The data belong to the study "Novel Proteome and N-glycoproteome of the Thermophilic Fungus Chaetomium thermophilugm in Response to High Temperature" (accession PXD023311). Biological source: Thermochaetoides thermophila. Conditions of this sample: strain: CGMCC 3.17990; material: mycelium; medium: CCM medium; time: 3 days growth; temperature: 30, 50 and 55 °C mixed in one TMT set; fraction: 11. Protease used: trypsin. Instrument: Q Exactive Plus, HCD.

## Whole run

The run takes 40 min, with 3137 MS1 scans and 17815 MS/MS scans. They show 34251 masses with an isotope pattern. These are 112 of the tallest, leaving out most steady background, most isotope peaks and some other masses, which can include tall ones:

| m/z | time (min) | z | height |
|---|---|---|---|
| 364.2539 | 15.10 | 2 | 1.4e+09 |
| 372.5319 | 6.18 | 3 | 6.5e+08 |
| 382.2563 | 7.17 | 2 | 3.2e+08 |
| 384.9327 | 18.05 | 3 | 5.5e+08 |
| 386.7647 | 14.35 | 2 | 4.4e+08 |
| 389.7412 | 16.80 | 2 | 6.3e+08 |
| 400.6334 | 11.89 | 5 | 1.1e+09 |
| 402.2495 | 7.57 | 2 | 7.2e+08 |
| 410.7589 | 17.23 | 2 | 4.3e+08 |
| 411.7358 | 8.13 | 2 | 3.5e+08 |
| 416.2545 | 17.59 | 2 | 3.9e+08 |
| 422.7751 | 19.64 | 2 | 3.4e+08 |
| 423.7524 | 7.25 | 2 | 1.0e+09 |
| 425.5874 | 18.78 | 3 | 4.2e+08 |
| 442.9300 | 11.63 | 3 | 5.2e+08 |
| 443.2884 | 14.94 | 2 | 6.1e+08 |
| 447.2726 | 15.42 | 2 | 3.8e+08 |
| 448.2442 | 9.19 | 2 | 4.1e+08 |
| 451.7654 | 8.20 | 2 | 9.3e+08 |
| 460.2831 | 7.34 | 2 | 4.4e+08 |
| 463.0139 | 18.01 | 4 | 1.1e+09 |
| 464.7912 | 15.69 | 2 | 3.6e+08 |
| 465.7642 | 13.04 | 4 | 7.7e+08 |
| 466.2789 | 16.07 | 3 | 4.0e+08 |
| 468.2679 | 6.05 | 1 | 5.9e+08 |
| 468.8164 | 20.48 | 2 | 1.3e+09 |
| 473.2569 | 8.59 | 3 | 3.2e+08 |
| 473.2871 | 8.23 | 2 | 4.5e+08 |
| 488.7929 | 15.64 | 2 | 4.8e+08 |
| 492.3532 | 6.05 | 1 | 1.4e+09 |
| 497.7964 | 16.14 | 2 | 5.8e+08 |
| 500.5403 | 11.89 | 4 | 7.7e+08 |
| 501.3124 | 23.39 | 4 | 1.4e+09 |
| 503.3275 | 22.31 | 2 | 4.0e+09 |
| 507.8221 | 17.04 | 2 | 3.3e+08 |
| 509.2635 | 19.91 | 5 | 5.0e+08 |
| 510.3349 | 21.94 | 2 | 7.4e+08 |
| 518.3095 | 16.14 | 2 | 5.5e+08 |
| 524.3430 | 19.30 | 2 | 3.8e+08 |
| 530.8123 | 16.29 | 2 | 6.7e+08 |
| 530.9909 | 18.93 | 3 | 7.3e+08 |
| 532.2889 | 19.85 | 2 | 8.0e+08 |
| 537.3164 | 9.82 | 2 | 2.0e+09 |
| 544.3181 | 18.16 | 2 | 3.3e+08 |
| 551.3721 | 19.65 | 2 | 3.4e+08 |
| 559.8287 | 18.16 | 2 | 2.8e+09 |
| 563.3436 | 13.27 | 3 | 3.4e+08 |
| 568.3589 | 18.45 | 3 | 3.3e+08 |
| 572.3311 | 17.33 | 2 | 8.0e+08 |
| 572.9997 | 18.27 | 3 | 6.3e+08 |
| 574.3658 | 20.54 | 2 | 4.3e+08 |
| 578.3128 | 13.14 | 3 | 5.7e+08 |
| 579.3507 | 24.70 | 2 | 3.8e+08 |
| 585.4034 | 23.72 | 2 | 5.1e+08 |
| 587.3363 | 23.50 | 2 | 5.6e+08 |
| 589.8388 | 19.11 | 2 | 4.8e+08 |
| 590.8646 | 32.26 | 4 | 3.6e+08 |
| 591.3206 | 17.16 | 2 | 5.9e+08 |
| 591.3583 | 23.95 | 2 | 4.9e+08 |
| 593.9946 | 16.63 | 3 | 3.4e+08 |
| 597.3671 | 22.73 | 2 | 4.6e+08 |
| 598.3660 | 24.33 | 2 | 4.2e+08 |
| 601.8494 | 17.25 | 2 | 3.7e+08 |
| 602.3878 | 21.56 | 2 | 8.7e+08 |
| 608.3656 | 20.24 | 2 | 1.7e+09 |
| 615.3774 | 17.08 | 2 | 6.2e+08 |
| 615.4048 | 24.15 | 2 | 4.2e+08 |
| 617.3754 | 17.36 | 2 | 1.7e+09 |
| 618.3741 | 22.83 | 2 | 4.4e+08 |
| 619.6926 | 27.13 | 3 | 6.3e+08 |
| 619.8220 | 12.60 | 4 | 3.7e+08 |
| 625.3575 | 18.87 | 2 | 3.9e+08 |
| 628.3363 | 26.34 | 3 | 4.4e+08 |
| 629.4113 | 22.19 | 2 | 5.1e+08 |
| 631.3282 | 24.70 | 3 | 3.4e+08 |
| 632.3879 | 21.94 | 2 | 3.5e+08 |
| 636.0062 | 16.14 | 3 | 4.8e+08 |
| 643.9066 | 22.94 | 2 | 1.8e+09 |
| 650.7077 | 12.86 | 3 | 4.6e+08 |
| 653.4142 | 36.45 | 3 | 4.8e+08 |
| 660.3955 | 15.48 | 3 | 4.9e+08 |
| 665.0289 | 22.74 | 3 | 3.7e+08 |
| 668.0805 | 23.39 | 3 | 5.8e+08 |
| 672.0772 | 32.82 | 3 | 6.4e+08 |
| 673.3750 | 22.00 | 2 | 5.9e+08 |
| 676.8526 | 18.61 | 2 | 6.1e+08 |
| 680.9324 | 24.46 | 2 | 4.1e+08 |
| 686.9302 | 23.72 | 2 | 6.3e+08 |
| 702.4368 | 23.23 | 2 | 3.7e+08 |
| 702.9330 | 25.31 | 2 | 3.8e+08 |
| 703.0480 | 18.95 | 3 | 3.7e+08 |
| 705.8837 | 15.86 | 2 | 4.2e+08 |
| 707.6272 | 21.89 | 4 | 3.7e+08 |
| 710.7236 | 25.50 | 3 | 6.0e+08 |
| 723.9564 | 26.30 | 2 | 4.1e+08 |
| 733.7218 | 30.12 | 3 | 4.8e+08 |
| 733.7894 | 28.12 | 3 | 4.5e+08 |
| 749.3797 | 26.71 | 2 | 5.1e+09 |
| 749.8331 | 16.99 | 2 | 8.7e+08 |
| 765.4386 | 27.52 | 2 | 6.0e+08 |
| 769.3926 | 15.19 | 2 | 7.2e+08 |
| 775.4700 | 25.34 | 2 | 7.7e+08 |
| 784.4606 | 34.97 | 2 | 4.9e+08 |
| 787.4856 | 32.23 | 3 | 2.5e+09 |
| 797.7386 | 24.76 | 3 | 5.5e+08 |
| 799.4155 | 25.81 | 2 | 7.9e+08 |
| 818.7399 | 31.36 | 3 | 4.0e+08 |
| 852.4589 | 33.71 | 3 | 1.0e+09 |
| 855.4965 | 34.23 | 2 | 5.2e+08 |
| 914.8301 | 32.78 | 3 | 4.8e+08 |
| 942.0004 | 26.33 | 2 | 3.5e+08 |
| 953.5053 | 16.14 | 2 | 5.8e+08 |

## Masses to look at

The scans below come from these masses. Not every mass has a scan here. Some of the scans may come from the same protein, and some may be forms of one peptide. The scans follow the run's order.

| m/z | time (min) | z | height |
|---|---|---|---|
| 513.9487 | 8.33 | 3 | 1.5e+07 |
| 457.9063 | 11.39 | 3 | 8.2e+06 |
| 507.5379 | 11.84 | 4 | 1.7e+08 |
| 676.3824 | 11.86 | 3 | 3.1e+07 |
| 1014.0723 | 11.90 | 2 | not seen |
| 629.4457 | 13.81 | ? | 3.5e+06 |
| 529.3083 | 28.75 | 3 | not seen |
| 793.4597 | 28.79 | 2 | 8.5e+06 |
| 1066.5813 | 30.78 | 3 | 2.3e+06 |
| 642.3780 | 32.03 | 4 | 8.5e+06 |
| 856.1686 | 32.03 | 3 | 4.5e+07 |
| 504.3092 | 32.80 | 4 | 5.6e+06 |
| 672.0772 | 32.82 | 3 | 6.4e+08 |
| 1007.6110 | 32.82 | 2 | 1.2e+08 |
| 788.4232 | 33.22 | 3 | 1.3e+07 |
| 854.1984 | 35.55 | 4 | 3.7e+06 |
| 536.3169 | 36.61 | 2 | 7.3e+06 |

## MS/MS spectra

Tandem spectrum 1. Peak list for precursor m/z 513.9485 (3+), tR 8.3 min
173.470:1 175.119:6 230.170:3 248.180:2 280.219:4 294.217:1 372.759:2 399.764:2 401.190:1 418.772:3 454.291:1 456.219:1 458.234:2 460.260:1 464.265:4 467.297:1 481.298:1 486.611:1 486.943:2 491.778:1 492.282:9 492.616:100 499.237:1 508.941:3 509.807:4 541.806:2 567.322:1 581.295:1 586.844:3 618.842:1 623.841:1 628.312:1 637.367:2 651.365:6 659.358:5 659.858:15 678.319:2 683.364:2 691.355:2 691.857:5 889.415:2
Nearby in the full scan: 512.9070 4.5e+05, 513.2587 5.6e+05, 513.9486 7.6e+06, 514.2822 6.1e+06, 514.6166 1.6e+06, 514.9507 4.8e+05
Assignments: 175.119: y1+, 458.234: y4+, 678.319: y6+, 294.217: b1++, 541.806: b5++, 618.842: b7++, 683.364: b8++, 889.415: y8-CH4SO+, 492.616: precursor-CH4SO+++, 230.170: intact tag
Candidate: [TMT6plex]-K[TMT6plex]M[Oxidation]QYGPGER (good)

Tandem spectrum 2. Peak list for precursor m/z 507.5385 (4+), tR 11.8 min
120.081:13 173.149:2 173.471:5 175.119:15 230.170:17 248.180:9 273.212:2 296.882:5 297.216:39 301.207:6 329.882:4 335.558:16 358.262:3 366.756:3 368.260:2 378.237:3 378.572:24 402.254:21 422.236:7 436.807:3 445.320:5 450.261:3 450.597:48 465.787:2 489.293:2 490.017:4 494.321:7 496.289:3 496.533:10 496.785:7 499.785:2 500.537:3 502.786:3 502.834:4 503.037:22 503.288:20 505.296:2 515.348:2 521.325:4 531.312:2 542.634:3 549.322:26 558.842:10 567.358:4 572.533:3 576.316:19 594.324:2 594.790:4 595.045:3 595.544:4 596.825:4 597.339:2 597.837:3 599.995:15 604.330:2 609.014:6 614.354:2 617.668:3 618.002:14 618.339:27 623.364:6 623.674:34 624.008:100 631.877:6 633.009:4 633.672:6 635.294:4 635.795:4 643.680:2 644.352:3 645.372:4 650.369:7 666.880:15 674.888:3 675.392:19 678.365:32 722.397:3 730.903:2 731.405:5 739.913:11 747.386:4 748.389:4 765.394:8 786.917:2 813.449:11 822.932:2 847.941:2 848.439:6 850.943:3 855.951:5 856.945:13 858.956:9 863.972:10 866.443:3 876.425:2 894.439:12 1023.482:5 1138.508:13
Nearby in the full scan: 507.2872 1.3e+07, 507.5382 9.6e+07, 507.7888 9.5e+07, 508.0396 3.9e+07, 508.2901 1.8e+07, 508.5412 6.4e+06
Assignments: 175.119: y1+, 445.320: y3++, 297.216: y3+++, 502.834: y4++, 335.558: y4+++, 567.358: y5++, 378.572: y5+++, 631.877: y6++, 675.392: y7++, 450.597: y7+++, 739.913: y8++, 813.449: y9++, 542.634: y9+++, 863.972: y10++, 576.316: y10+++, 301.207: b1+, 402.254: b2+, 549.322: b3+, 678.365: b4+, 765.394: b5+, 894.439: b6+, 1023.482: b7+, 1138.508: b8+, 748.389: b9++, 515.348: y2-NH3+, 436.807: y3-NH3++, 494.321: y4-NH3++, 558.842: y5-NH3++, 623.364: y6-NH3++, 666.880: y7-NH3++, 730.903: y8-H2O++, 731.405: y8-NH3++, 531.312: b3-H2O+, 747.386: b5-H2O+, 876.425: b6-H2O+, 273.212: a1+, 521.325: a3+, 650.369: a4+, 866.443: a6+, 503.037: precursor-H2O++++, 120.081: immonium F, 230.170: intact tag, 503.288: precursor-H2O++++ M+1
Candidate: [TMT6plex]-ATFESEEDK[TMT6plex]K[TMT6plex]R (firm)

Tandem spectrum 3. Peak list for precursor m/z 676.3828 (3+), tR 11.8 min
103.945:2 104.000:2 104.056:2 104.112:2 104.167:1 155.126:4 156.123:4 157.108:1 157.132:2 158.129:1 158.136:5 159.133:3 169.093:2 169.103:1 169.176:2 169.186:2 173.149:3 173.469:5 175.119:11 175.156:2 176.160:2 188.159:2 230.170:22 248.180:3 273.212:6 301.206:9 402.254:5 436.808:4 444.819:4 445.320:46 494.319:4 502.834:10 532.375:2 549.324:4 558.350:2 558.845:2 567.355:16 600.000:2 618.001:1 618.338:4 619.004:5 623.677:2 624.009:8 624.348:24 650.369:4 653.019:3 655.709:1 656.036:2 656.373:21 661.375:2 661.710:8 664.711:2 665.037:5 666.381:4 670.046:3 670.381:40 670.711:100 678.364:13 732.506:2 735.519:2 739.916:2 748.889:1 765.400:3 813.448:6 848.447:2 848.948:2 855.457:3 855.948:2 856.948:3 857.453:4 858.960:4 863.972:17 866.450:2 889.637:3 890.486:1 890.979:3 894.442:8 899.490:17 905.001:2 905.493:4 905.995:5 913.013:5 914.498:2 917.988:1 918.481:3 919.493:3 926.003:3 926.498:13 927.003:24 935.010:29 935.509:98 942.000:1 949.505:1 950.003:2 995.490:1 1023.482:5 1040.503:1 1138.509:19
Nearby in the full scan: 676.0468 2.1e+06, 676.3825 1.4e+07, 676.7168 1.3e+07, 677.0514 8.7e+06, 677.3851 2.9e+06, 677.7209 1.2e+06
Same neutral mass as scan 2, at another charge and at about the same time. The peaks in common include that scan's b8+, y1+, y3++, y4++, y5++, y8++, y9++ and y10++.
Assignments: 175.119: y1+, 532.375: y2+, 889.637: y3+, 445.320: y3++, 502.834: y4++, 567.355: y5++, 739.916: y8++, 813.448: y9++, 863.972: y10++, 301.206: b1+, 402.254: b2+, 549.324: b3+, 678.364: b4+, 765.400: b5+, 894.442: b6+, 1023.482: b7+, 1138.509: b8+, 157.108: y1-H2O+, 436.808: y3-NH3++, 494.319: y4-NH3++, 558.350: y5-H2O++, 558.845: y5-NH3++, 666.381: y7-H2O++, 855.457: y10-NH3++, 273.212: a1+, 650.369: a4+, 866.450: a6+, 995.490: a7+, 670.381: precursor-H2O+++, 670.711: precursor-NH3+++, 230.170: intact tag
Candidate: [TMT6plex]-ATFESEEDK[TMT6plex]K[TMT6plex]R (firm)

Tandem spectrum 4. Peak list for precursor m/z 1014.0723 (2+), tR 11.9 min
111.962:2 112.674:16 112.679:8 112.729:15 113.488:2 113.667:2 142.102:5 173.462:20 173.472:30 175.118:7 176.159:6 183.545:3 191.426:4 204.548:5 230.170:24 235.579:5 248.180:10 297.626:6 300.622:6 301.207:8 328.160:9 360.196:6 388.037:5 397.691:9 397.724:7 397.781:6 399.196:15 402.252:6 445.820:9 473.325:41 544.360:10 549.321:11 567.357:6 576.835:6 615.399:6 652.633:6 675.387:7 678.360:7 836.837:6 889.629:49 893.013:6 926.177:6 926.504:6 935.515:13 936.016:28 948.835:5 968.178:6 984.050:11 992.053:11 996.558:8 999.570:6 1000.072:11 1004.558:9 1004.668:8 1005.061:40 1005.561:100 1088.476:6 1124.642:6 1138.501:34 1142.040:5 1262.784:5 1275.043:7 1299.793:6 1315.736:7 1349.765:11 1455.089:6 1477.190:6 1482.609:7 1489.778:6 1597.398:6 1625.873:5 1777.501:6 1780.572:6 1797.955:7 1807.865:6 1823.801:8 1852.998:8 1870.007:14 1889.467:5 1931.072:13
Same neutral mass as scan 3, at another charge and at about the same time. Shared peaks include that scan's b1+, b2+, b3+, b4+, b8+, y1+, y3+ and y5++.
Assignments: 175.118: y1+, 889.629: y3+, 1004.668: y4+, 567.357: y5++, 1349.765: y7+, 675.387: y7++, 1625.873: y9+, 301.207: b1+, 402.252: b2+, 549.321: b3+, 678.360: b4+, 1138.501: b8+, 1852.998: b10+, 1005.061: precursor-H2O++, 1005.561: precursor-NH3++, 230.170: intact tag
Candidate: [TMT6plex]-ATFESEEDK[TMT6plex]K[TMT6plex]R (firm)

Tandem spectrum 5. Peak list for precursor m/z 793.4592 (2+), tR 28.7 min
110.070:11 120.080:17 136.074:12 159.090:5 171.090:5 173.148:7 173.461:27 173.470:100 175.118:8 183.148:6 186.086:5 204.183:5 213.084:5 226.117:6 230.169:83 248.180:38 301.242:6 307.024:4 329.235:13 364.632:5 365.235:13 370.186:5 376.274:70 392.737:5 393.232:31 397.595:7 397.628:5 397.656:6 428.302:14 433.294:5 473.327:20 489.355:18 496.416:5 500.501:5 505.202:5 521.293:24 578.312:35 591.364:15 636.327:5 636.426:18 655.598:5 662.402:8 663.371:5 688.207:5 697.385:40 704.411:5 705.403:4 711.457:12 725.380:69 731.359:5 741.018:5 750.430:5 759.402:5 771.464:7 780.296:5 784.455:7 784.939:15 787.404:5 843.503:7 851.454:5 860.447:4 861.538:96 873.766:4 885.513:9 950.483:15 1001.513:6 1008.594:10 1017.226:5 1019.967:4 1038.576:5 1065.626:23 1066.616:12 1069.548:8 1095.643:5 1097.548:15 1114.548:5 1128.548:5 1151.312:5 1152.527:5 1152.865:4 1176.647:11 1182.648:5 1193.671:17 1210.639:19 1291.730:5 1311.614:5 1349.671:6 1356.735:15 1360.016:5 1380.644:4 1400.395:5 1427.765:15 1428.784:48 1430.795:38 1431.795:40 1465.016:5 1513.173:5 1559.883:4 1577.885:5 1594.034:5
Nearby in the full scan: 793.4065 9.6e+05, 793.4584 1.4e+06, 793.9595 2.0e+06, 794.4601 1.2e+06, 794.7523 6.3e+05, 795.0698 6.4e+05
Assignments: 376.274: y1+, 489.355: y2+, 636.426: y3+, 861.538: y5+, 1008.594: y6+, 1065.626: y7+, 1193.671: y8+, 393.232: b1+, 521.293: b2+, 578.312: b3+, 725.380: b4+, 950.483: b6+, 1097.548: b7+, 1210.639: b8+, 1176.647: y8-NH3+, 365.235: a1+, 697.385: a4+, 1182.648: a8+, 784.455: precursor-H2O++, 784.939: precursor-NH3++, 120.080: immonium F, 136.074: immonium Y, 230.169: intact tag
Candidate: [TMT6plex]-YQGFPQFIK[TMT6plex] (firm)

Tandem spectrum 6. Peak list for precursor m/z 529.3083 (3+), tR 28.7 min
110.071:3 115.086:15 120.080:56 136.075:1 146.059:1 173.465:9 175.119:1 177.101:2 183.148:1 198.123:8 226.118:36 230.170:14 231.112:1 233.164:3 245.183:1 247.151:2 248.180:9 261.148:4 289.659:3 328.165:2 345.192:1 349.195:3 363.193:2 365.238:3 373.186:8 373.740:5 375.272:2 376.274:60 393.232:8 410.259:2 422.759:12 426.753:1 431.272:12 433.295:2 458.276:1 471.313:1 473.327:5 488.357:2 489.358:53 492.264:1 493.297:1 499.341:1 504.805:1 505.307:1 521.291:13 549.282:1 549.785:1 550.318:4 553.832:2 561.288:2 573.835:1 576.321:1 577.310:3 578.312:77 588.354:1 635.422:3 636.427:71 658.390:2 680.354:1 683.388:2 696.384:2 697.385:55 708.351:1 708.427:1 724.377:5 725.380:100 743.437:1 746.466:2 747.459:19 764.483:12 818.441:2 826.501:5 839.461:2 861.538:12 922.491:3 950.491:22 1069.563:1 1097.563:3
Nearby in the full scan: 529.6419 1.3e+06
Same neutral mass as scan 5, at another charge and at about the same time. The peaks in common include that scan's b3+, b4+, b6+, b7+, y1+, y2+, y3+ and y5+.
Assignments: 376.274: y1+, 489.358: y2+, 245.183: y2++, 636.427: y3+, 764.483: y4+, 861.538: y5+, 431.272: y5++, 504.805: y6++, 393.232: b1+, 521.291: b2+, 578.312: b3+, 725.380: b4+, 950.491: b6+, 1097.563: b7+, 747.459: y4-NH3+, 422.759: y5-NH3++, 561.288: b3-NH3+, 708.351: b4-NH3+, 365.238: a1+, 493.297: a2+, 550.318: a3+, 697.385: a4+, 922.491: a6+, 1069.563: a7+, 198.123: internal PQ-CO, 226.118: internal PQ, 373.186: internal FPQ, 120.080: immonium F, 136.075: immonium Y, 230.170: intact tag, 505.307: y6++ M+1
Candidate: [TMT6plex]-YQGFPQFIK[TMT6plex] (firm)

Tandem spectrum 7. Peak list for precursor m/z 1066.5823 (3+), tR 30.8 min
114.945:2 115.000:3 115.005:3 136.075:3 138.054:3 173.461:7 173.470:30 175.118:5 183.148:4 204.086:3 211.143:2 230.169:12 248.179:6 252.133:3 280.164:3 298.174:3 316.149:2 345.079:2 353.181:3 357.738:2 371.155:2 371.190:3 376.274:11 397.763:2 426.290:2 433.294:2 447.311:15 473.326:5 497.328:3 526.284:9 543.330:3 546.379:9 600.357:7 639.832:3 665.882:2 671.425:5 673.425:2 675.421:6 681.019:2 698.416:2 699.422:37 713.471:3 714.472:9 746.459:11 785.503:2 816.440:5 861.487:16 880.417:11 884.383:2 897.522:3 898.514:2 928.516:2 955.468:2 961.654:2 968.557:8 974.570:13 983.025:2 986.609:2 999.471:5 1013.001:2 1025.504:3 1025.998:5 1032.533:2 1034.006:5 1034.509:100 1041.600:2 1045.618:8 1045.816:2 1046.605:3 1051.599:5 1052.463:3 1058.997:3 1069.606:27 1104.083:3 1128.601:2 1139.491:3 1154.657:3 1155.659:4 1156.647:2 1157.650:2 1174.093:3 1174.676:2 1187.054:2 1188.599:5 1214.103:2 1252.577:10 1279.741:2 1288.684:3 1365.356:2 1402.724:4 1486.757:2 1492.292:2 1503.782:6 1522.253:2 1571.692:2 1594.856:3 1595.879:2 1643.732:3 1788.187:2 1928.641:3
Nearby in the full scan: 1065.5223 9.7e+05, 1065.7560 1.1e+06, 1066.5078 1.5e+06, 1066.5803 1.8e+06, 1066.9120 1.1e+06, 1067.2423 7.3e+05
Assignments: 376.274: y1+, 447.311: y2+, 546.379: y3+, 675.421: y4+, 746.459: y5+, 861.487: y6+, 974.570: y7+, 1288.684: y10+, 1402.724: y11+, 1503.782: y12+, 543.330: b3+, 600.357: b4+, 699.422: b5+, 897.522: b7+, 968.557: b8+, 1069.606: b9+, 1279.741: b11+, 1155.659: y9-H2O+, 1156.647: y9-NH3+, 1486.757: y12-NH3+, 1051.599: b9-H2O+, 671.425: a5+, 280.164: internal VPT-H2O, 298.174: internal VPT, 316.149: internal SLD, 371.190: internal PTAT, 526.284: internal PISLD, 230.169: intact tag, 1157.650: y9-NH3+ M+1
Candidate: [TMT6plex]-LAEGVPTATPISLDVTNDQALDAEVAK[TMT6plex] as its M+1 isotope (firm)

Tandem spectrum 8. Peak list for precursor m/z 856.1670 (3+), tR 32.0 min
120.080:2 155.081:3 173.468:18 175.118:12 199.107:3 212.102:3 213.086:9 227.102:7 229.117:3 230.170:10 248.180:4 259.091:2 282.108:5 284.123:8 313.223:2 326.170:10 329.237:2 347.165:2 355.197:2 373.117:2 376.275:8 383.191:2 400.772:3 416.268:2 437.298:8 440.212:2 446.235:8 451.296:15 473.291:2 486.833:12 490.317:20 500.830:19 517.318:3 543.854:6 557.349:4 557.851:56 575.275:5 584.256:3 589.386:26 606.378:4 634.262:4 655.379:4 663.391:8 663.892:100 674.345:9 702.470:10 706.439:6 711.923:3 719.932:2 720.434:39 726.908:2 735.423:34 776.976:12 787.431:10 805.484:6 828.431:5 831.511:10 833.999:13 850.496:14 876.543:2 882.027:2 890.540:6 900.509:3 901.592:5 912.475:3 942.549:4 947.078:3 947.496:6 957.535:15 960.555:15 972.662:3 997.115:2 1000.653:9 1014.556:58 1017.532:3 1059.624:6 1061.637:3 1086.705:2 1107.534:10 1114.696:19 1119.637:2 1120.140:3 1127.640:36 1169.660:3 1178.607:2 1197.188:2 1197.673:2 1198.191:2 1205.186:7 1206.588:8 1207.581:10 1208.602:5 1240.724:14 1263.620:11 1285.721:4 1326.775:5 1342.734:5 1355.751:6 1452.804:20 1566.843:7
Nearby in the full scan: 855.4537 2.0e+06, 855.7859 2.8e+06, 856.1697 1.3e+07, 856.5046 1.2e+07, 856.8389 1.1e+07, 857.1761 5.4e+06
Assignments: 175.118: y1+, 347.165: y3+, 446.235: y4+, 575.275: y5+, 674.345: y6+, 787.431: y7+, 900.509: y8+, 957.535: y9+, 1014.556: y10+, 1127.640: y11+, 1240.724: y12+, 1355.751: y13+, 1452.804: y14+, 726.908: y14++, 1566.843: y15+, 1119.637: y19++, 329.237: b1+, 400.772: b3++, 901.592: b4+, 451.296: b4++, 1000.653: b5+, 500.830: b5++, 1114.696: b6+, 557.851: b6++, 606.378: b7++, 1326.775: b8+, 663.892: b8++, 720.434: b9++, 776.976: b10++, 805.484: b11++, 833.999: b12++, 890.540: b13++, 947.078: b14++, 655.379: b8-NH3++, 711.923: b9-NH3++, 882.027: b13-NH3++, 972.662: a5+, 1086.705: a6+, 850.496: precursor-NH3+++, 212.102: internal NP, 213.086: internal PD, 229.117: internal DI, 326.170: internal PDI, 440.212: internal NPDI, 230.170: intact tag, 1120.140: y19++ M+1
Candidate: [TMT6plex]-VK[TMT6plex]NTVNPDIIGGLIVEVGDR (firm)

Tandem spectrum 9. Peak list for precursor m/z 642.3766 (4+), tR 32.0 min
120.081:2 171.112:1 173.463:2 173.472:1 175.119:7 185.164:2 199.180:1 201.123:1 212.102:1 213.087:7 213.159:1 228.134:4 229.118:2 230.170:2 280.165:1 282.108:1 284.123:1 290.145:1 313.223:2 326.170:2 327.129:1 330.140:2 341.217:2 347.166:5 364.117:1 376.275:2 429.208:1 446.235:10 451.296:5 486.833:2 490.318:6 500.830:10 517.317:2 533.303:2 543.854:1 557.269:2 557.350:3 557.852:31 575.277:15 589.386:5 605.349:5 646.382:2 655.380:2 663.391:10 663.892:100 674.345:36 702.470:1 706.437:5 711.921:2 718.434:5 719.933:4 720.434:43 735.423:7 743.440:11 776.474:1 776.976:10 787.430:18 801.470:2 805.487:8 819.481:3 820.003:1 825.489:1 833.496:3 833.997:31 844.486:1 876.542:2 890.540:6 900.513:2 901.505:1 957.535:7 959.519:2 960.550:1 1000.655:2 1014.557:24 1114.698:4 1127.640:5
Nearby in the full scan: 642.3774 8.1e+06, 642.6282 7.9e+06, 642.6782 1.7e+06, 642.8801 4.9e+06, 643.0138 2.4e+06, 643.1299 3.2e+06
Same neutral mass as scan 8, at another charge and at about the same time. Shared peaks include that scan's y4+, y5+, y6+, y7+, y8+, y9+, y10+ and y11+.
Assignments: 175.119: y1+, 290.145: y2+, 347.166: y3+, 446.235: y4+, 575.277: y5+, 674.345: y6+, 787.430: y7+, 900.513: y8+, 957.535: y9+, 1014.557: y10+, 1127.640: y11+, 451.296: b4++, 1000.655: b5+, 500.830: b5++, 1114.698: b6+, 557.852: b6++, 663.892: b8++, 720.434: b9++, 776.976: b10++, 805.487: b11++, 833.997: b12++, 890.540: b13++, 330.140: y3-NH3+, 429.208: y4-NH3+, 557.269: y5-H2O+, 655.380: b8-NH3++, 711.921: b9-NH3++, 825.489: b12-NH3++, 171.112: internal IG, 185.164: internal IV-CO, 201.123: internal TV, 212.102: internal NP, 213.087: internal PD, 213.159: internal IV, 228.134: internal IGG, 229.118: internal DI, 326.170: internal PDI, 327.129: internal NPD, 341.217: internal IIGG, 230.170: intact tag
Candidate: [TMT6plex]-VK[TMT6plex]NTVNPDIIGGLIVEVGDR (firm)

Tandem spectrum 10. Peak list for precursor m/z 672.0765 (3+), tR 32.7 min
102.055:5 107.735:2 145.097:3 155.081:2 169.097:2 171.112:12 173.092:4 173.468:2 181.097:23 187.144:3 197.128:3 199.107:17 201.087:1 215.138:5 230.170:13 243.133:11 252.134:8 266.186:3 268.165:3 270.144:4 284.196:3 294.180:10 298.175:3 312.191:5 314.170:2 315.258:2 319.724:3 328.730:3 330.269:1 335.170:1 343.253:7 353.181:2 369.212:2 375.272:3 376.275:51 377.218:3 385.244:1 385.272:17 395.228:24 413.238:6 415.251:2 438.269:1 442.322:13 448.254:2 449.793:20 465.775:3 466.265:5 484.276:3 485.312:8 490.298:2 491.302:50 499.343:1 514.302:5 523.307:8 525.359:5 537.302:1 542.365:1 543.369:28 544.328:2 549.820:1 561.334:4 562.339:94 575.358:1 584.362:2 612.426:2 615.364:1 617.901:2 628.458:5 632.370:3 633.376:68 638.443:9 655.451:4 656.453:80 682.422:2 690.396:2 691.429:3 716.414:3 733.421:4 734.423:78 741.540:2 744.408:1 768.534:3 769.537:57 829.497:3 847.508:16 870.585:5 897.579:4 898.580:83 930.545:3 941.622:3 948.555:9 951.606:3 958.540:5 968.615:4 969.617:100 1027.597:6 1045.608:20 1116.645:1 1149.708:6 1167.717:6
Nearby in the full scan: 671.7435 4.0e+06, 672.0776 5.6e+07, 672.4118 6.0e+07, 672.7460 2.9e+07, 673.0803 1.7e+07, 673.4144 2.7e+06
Assignments: 376.275: y1+, 491.302: y2+, 562.339: y3+, 633.376: y4+, 734.423: y5+, 847.508: y6+, 948.555: y7+, 1045.608: y8+, 523.307: y8++, 1116.645: y9+, 343.253: b1+, 442.322: b2+, 543.369: b3+, 656.453: b4+, 769.537: b5+, 898.580: b6+, 969.617: b7+, 1167.717: b9+, 544.328: y3-H2O+, 615.364: y4-H2O+, 716.414: y5-H2O+, 829.497: y6-H2O+, 415.251: y6-H2O++, 930.545: y7-H2O+, 465.775: y7-H2O++, 466.265: y7-NH3++, 1027.597: y8-H2O+, 514.302: y8-H2O++, 549.820: y9-H2O++, 525.359: b3-H2O+, 638.443: b4-H2O+, 951.606: b7-H2O+, 1149.708: b9-H2O+, 315.258: a1+, 628.458: a4+, 741.540: a5+, 870.585: a6+, 941.622: a7+, 145.097: internal TA-CO, 155.081: internal TA-H2O, 169.097: internal AP, 171.112: internal PT-CO, 173.092: internal TA, 181.097: internal PT-H2O, 187.144: internal TI-CO, 197.128: internal TI-H2O, 199.107: internal PT, 201.087: internal EA, 215.138: internal TI, 243.133: internal LE, 252.134: internal APT-H2O, 270.144: internal APT, 294.180: internal PTL-H2O, 312.191: internal PTL, 314.170: internal LEA, 413.238: internal PTLT, 484.276: internal PTLTA, 102.055: immonium E, 230.170: intact tag
Candidate: [TMT6plex]-LVTILEAPTLTAADK[TMT6plex] (firm)

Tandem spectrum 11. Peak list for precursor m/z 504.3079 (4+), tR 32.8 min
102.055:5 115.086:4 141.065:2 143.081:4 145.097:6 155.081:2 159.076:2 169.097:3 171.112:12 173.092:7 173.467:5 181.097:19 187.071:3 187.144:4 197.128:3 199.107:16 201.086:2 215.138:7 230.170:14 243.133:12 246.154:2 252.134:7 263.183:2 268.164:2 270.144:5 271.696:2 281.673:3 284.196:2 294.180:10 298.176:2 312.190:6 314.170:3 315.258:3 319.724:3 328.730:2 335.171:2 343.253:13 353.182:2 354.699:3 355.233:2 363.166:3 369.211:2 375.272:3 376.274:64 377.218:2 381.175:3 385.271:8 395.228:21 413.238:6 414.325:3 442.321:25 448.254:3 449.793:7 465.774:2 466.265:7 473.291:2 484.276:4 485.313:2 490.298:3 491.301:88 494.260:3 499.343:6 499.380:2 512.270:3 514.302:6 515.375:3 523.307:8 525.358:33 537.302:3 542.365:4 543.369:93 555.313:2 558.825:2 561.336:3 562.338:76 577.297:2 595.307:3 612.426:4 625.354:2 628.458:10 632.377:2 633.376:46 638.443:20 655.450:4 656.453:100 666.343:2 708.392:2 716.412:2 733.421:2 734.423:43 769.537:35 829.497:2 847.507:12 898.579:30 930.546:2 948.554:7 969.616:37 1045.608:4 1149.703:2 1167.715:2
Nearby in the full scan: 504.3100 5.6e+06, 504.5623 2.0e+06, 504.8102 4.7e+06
Same neutral mass as scan 10, in a different charge state and at about the same time. Shared peaks include scan 10's y2+, y3+, y4+, y5+, y6+, y7+, y8+ and y8++.
Assignments: 376.274: y1+, 491.301: y2+, 246.154: y2++, 562.338: y3+, 281.673: y3++, 633.376: y4+, 734.423: y5+, 847.507: y6+, 948.554: y7+, 1045.608: y8+, 523.307: y8++, 558.825: y9++, 343.253: b1+, 442.321: b2+, 543.369: b3+, 656.453: b4+, 769.537: b5+, 898.579: b6+, 969.616: b7+, 1167.715: b9+, 473.291: y2-H2O+, 716.412: y5-H2O+, 829.497: y6-H2O+, 930.546: y7-H2O+, 465.774: y7-H2O++, 466.265: y7-NH3++, 514.302: y8-H2O++, 525.358: b3-H2O+, 638.443: b4-H2O+, 1149.703: b9-H2O+, 315.258: a1+, 414.325: a2+, 515.375: a3+, 628.458: a4+, 115.086: internal AA-CO, 143.081: internal AA, 145.097: internal TA-CO, 155.081: internal TA-H2O, 159.076: internal AD-CO, 169.097: internal AP, 171.112: internal PT-CO, 173.092: internal TA, 181.097: internal PT-H2O, 187.071: internal AD, 187.144: internal TI-CO, 197.128: internal TI-H2O, 199.107: internal PT, 201.086: internal EA, 215.138: internal TI, 243.133: internal LE, 252.134: internal APT-H2O, 270.144: internal APT, 294.180: internal PTL-H2O, 312.190: internal PTL, 314.170: internal LEA, 413.238: internal PTLT, 484.276: internal PTLTA, 555.313: internal PTLTAA, 102.055: immonium E, 230.170: intact tag
Candidate: [TMT6plex]-LVTILEAPTLTAADK[TMT6plex] (firm)

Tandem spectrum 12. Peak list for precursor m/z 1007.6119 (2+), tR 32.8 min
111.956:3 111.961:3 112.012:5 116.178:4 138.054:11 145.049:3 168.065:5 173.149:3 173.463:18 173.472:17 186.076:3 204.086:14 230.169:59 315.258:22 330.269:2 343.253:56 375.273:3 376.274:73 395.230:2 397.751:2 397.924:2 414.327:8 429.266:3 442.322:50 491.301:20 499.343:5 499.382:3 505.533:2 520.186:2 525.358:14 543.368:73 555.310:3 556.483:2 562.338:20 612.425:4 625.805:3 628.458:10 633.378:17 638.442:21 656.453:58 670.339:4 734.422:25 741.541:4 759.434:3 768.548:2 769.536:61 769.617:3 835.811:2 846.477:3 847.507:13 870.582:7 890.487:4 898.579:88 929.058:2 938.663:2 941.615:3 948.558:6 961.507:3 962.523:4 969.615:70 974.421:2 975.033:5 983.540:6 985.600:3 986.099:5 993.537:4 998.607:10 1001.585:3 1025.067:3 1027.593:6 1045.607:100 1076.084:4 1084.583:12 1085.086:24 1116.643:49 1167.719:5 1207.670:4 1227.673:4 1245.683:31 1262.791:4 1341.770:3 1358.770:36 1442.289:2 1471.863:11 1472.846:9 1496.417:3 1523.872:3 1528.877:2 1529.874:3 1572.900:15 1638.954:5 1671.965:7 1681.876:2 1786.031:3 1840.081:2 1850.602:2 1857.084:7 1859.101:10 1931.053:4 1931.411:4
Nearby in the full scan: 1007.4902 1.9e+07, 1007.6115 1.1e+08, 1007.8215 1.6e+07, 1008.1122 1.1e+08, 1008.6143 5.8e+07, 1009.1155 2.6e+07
The same neutral mass as scan 10, in a different charge state and at about the same time. Shared peaks include that scan's y2+, y3+, y4+, y5+, y6+, y7+, y8+ and y9+.
Assignments: 376.274: y1+, 491.301: y2+, 562.338: y3+, 633.378: y4+, 734.422: y5+, 847.507: y6+, 948.558: y7+, 1045.607: y8+, 1116.643: y9+, 1245.683: y10+, 1358.770: y11+, 1471.863: y12+, 1572.900: y13+, 1671.965: y14+, 343.253: b1+, 442.322: b2+, 543.368: b3+, 656.453: b4+, 769.536: b5+, 898.579: b6+, 969.615: b7+, 1167.719: b9+, 1638.954: b14+, 1027.593: y8-H2O+, 1227.673: y10-H2O+, 525.358: b3-H2O+, 638.442: b4-H2O+, 1262.791: b10-H2O+, 315.258: a1+, 414.327: a2+, 628.458: a4+, 741.541: a5+, 870.582: a6+, 941.615: a7+, 998.607: precursor-H2O++, 555.310: internal PTLTAA, 230.169: intact tag
Candidate: [TMT6plex]-LVTILEAPTLTAADK[TMT6plex] (firm)

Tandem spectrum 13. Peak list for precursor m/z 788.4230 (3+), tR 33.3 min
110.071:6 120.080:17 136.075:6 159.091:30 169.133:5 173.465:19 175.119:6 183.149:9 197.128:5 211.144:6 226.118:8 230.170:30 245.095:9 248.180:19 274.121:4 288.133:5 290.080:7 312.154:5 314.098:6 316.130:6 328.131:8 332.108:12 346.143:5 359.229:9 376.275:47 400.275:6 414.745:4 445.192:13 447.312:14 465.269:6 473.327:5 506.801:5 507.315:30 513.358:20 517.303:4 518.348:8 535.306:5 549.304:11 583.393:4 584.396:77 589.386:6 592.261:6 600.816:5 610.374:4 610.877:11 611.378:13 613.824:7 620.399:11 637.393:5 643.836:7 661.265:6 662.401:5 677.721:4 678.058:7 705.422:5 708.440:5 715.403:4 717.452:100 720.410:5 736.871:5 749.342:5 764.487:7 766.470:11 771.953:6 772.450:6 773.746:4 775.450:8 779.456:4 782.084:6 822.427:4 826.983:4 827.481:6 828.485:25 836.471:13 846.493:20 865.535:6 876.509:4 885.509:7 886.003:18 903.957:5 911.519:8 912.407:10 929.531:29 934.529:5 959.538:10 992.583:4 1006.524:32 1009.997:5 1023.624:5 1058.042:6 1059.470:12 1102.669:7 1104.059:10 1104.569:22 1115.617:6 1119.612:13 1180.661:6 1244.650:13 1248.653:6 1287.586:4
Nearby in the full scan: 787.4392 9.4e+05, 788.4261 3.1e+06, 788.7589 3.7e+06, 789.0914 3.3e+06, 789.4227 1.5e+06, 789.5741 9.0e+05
Assignments: 376.275: y1+, 507.315: y2+, 620.399: y3+, 717.452: y4+, 359.229: y4++, 846.493: y5+, 1006.524: y6+, 1119.612: y7+, 1248.653: y8+, 400.275: b2+, 513.358: b3+, 584.396: b4+, 828.485: b6+, 929.531: b7+, 1115.617: b8+, 1244.650: b9+, 414.745: y5-H2O++, 764.487: b6-CH4SO+, 865.535: b7-CH4SO+, 911.519: b7-H2O+, 1180.661: b9-CH4SO+, 183.149: internal PL-CO, 211.144: internal PL, 245.095: internal PM[Oxidation], 274.121: internal IC[Carbamidomethyl], 288.133: internal TW, 290.080: internal C[Carbamidomethyl]E, 316.130: internal WE, 328.131: internal PM[Oxidation]T-H2O, 346.143: internal PM[Oxidation]T, 661.265: internal PM[Oxidation]TWE, 159.091: immonium W, 230.170: intact tag
Candidate: [TMT6plex]-GILAPM[Oxidation]TWEIC[Carbamidomethyl]EPLMK[TMT6plex] (firm)

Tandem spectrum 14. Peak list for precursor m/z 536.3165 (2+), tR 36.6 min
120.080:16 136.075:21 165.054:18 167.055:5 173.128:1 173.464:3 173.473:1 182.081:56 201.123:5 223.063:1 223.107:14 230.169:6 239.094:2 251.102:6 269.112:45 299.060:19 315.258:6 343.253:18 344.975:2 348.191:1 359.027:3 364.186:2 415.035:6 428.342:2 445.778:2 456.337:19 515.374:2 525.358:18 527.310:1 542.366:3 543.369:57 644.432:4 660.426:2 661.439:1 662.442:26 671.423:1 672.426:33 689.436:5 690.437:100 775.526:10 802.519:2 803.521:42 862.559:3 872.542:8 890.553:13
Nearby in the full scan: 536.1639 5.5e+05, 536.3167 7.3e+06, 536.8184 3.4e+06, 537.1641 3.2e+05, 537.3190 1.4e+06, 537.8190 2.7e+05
Assignments: 182.081: y1+, 269.112: y2+, 343.253: b1+, 456.337: b2+, 543.369: b3+, 690.437: b4+, 803.521: b5+, 890.553: b6+, 251.102: y2-H2O+, 364.186: y3-H2O+, 525.358: b3-H2O+, 672.426: b4-H2O+, 872.542: b6-H2O+, 315.258: a1+, 428.342: a2+, 515.374: a3+, 662.442: a4+, 775.526: a5+, 862.559: a6+, 527.310: precursor-H2O++, 173.128: internal IS-CO, 201.123: internal IS, 348.191: internal ISF, 120.080: immonium F, 136.075: immonium Y, 230.169: intact tag
Candidate: [TMT6plex]-IISFLSY (firm)

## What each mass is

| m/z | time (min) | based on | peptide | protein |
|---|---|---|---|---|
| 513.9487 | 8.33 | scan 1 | [TMT6plex]-K[TMT6plex]M[Oxidation]QYGPGER | Saccharopine dehydrogenase [NADP(+), L-glutamate-forming] (G0SGC1) |
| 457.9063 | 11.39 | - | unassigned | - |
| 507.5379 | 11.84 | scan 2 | [TMT6plex]-ATFESEEDK[TMT6plex]K[TMT6plex]R | Saccharopine dehydrogenase [NADP(+), L-glutamate-forming] (G0SGC1) |
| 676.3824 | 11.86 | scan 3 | [TMT6plex]-ATFESEEDK[TMT6plex]K[TMT6plex]R | Saccharopine dehydrogenase [NADP(+), L-glutamate-forming] (G0SGC1) |
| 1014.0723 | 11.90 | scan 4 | [TMT6plex]-ATFESEEDK[TMT6plex]K[TMT6plex]R | Saccharopine dehydrogenase [NADP(+), L-glutamate-forming] (G0SGC1) |
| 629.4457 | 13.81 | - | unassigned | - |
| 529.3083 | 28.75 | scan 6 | [TMT6plex]-YQGFPQFIK[TMT6plex] | Saccharopine dehydrogenase [NADP(+), L-glutamate-forming] (G0SGC1) |
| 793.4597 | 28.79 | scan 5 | [TMT6plex]-YQGFPQFIK[TMT6plex] | Saccharopine dehydrogenase [NADP(+), L-glutamate-forming] (G0SGC1) |
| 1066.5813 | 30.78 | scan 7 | [TMT6plex]-LAEGVPTATPISLDVTNDQALDAEVAK[TMT6plex] as its M+1 isotope | Saccharopine dehydrogenase [NADP(+), L-glutamate-forming] (G0SGC1) |
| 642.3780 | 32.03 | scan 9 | [TMT6plex]-VK[TMT6plex]NTVNPDIIGGLIVEVGDR | ATP synthase subunit 5, mitochondrial (G0RY90) |
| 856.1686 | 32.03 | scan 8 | [TMT6plex]-VK[TMT6plex]NTVNPDIIGGLIVEVGDR | ATP synthase subunit 5, mitochondrial (G0RY90) |
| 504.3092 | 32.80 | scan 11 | [TMT6plex]-LVTILEAPTLTAADK[TMT6plex] | ATP synthase subunit 5, mitochondrial (G0RY90) |
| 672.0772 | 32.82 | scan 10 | [TMT6plex]-LVTILEAPTLTAADK[TMT6plex] | ATP synthase subunit 5, mitochondrial (G0RY90) |
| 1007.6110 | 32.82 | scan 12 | [TMT6plex]-LVTILEAPTLTAADK[TMT6plex] | ATP synthase subunit 5, mitochondrial (G0RY90) |
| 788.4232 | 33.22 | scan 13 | [TMT6plex]-GILAPM[Oxidation]TWEIC[Carbamidomethyl]EPLMK[TMT6plex] | Saccharopine dehydrogenase [NADP(+), L-glutamate-forming] (G0SGC1) |
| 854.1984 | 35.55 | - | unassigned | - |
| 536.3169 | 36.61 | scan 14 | [TMT6plex]-IISFLSY | Saccharopine dehydrogenase [NADP(+), L-glutamate-forming] (G0SGC1) |

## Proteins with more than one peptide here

- Scans 1, 2, 3, 4, 5, 6, 7, 13 and 14: 6 peptides of Saccharopine dehydrogenase [NADP(+), L-glutamate-forming] (CTHT_0065790, G0SGC1, Chaetomium thermophilum). These scans cover residues 45-71, 151-157, 251-259, 307-317, 350-358 and 419-434 of its 450 residues.
- Scans 8, 9, 10, 11 and 12: 2 peptides of ATP synthase subunit 5, mitochondrial (CTHT_0005850, G0RY90, Chaetomium thermophilum). These scans cover residues 83-97 and 185-204 of its 225 residues.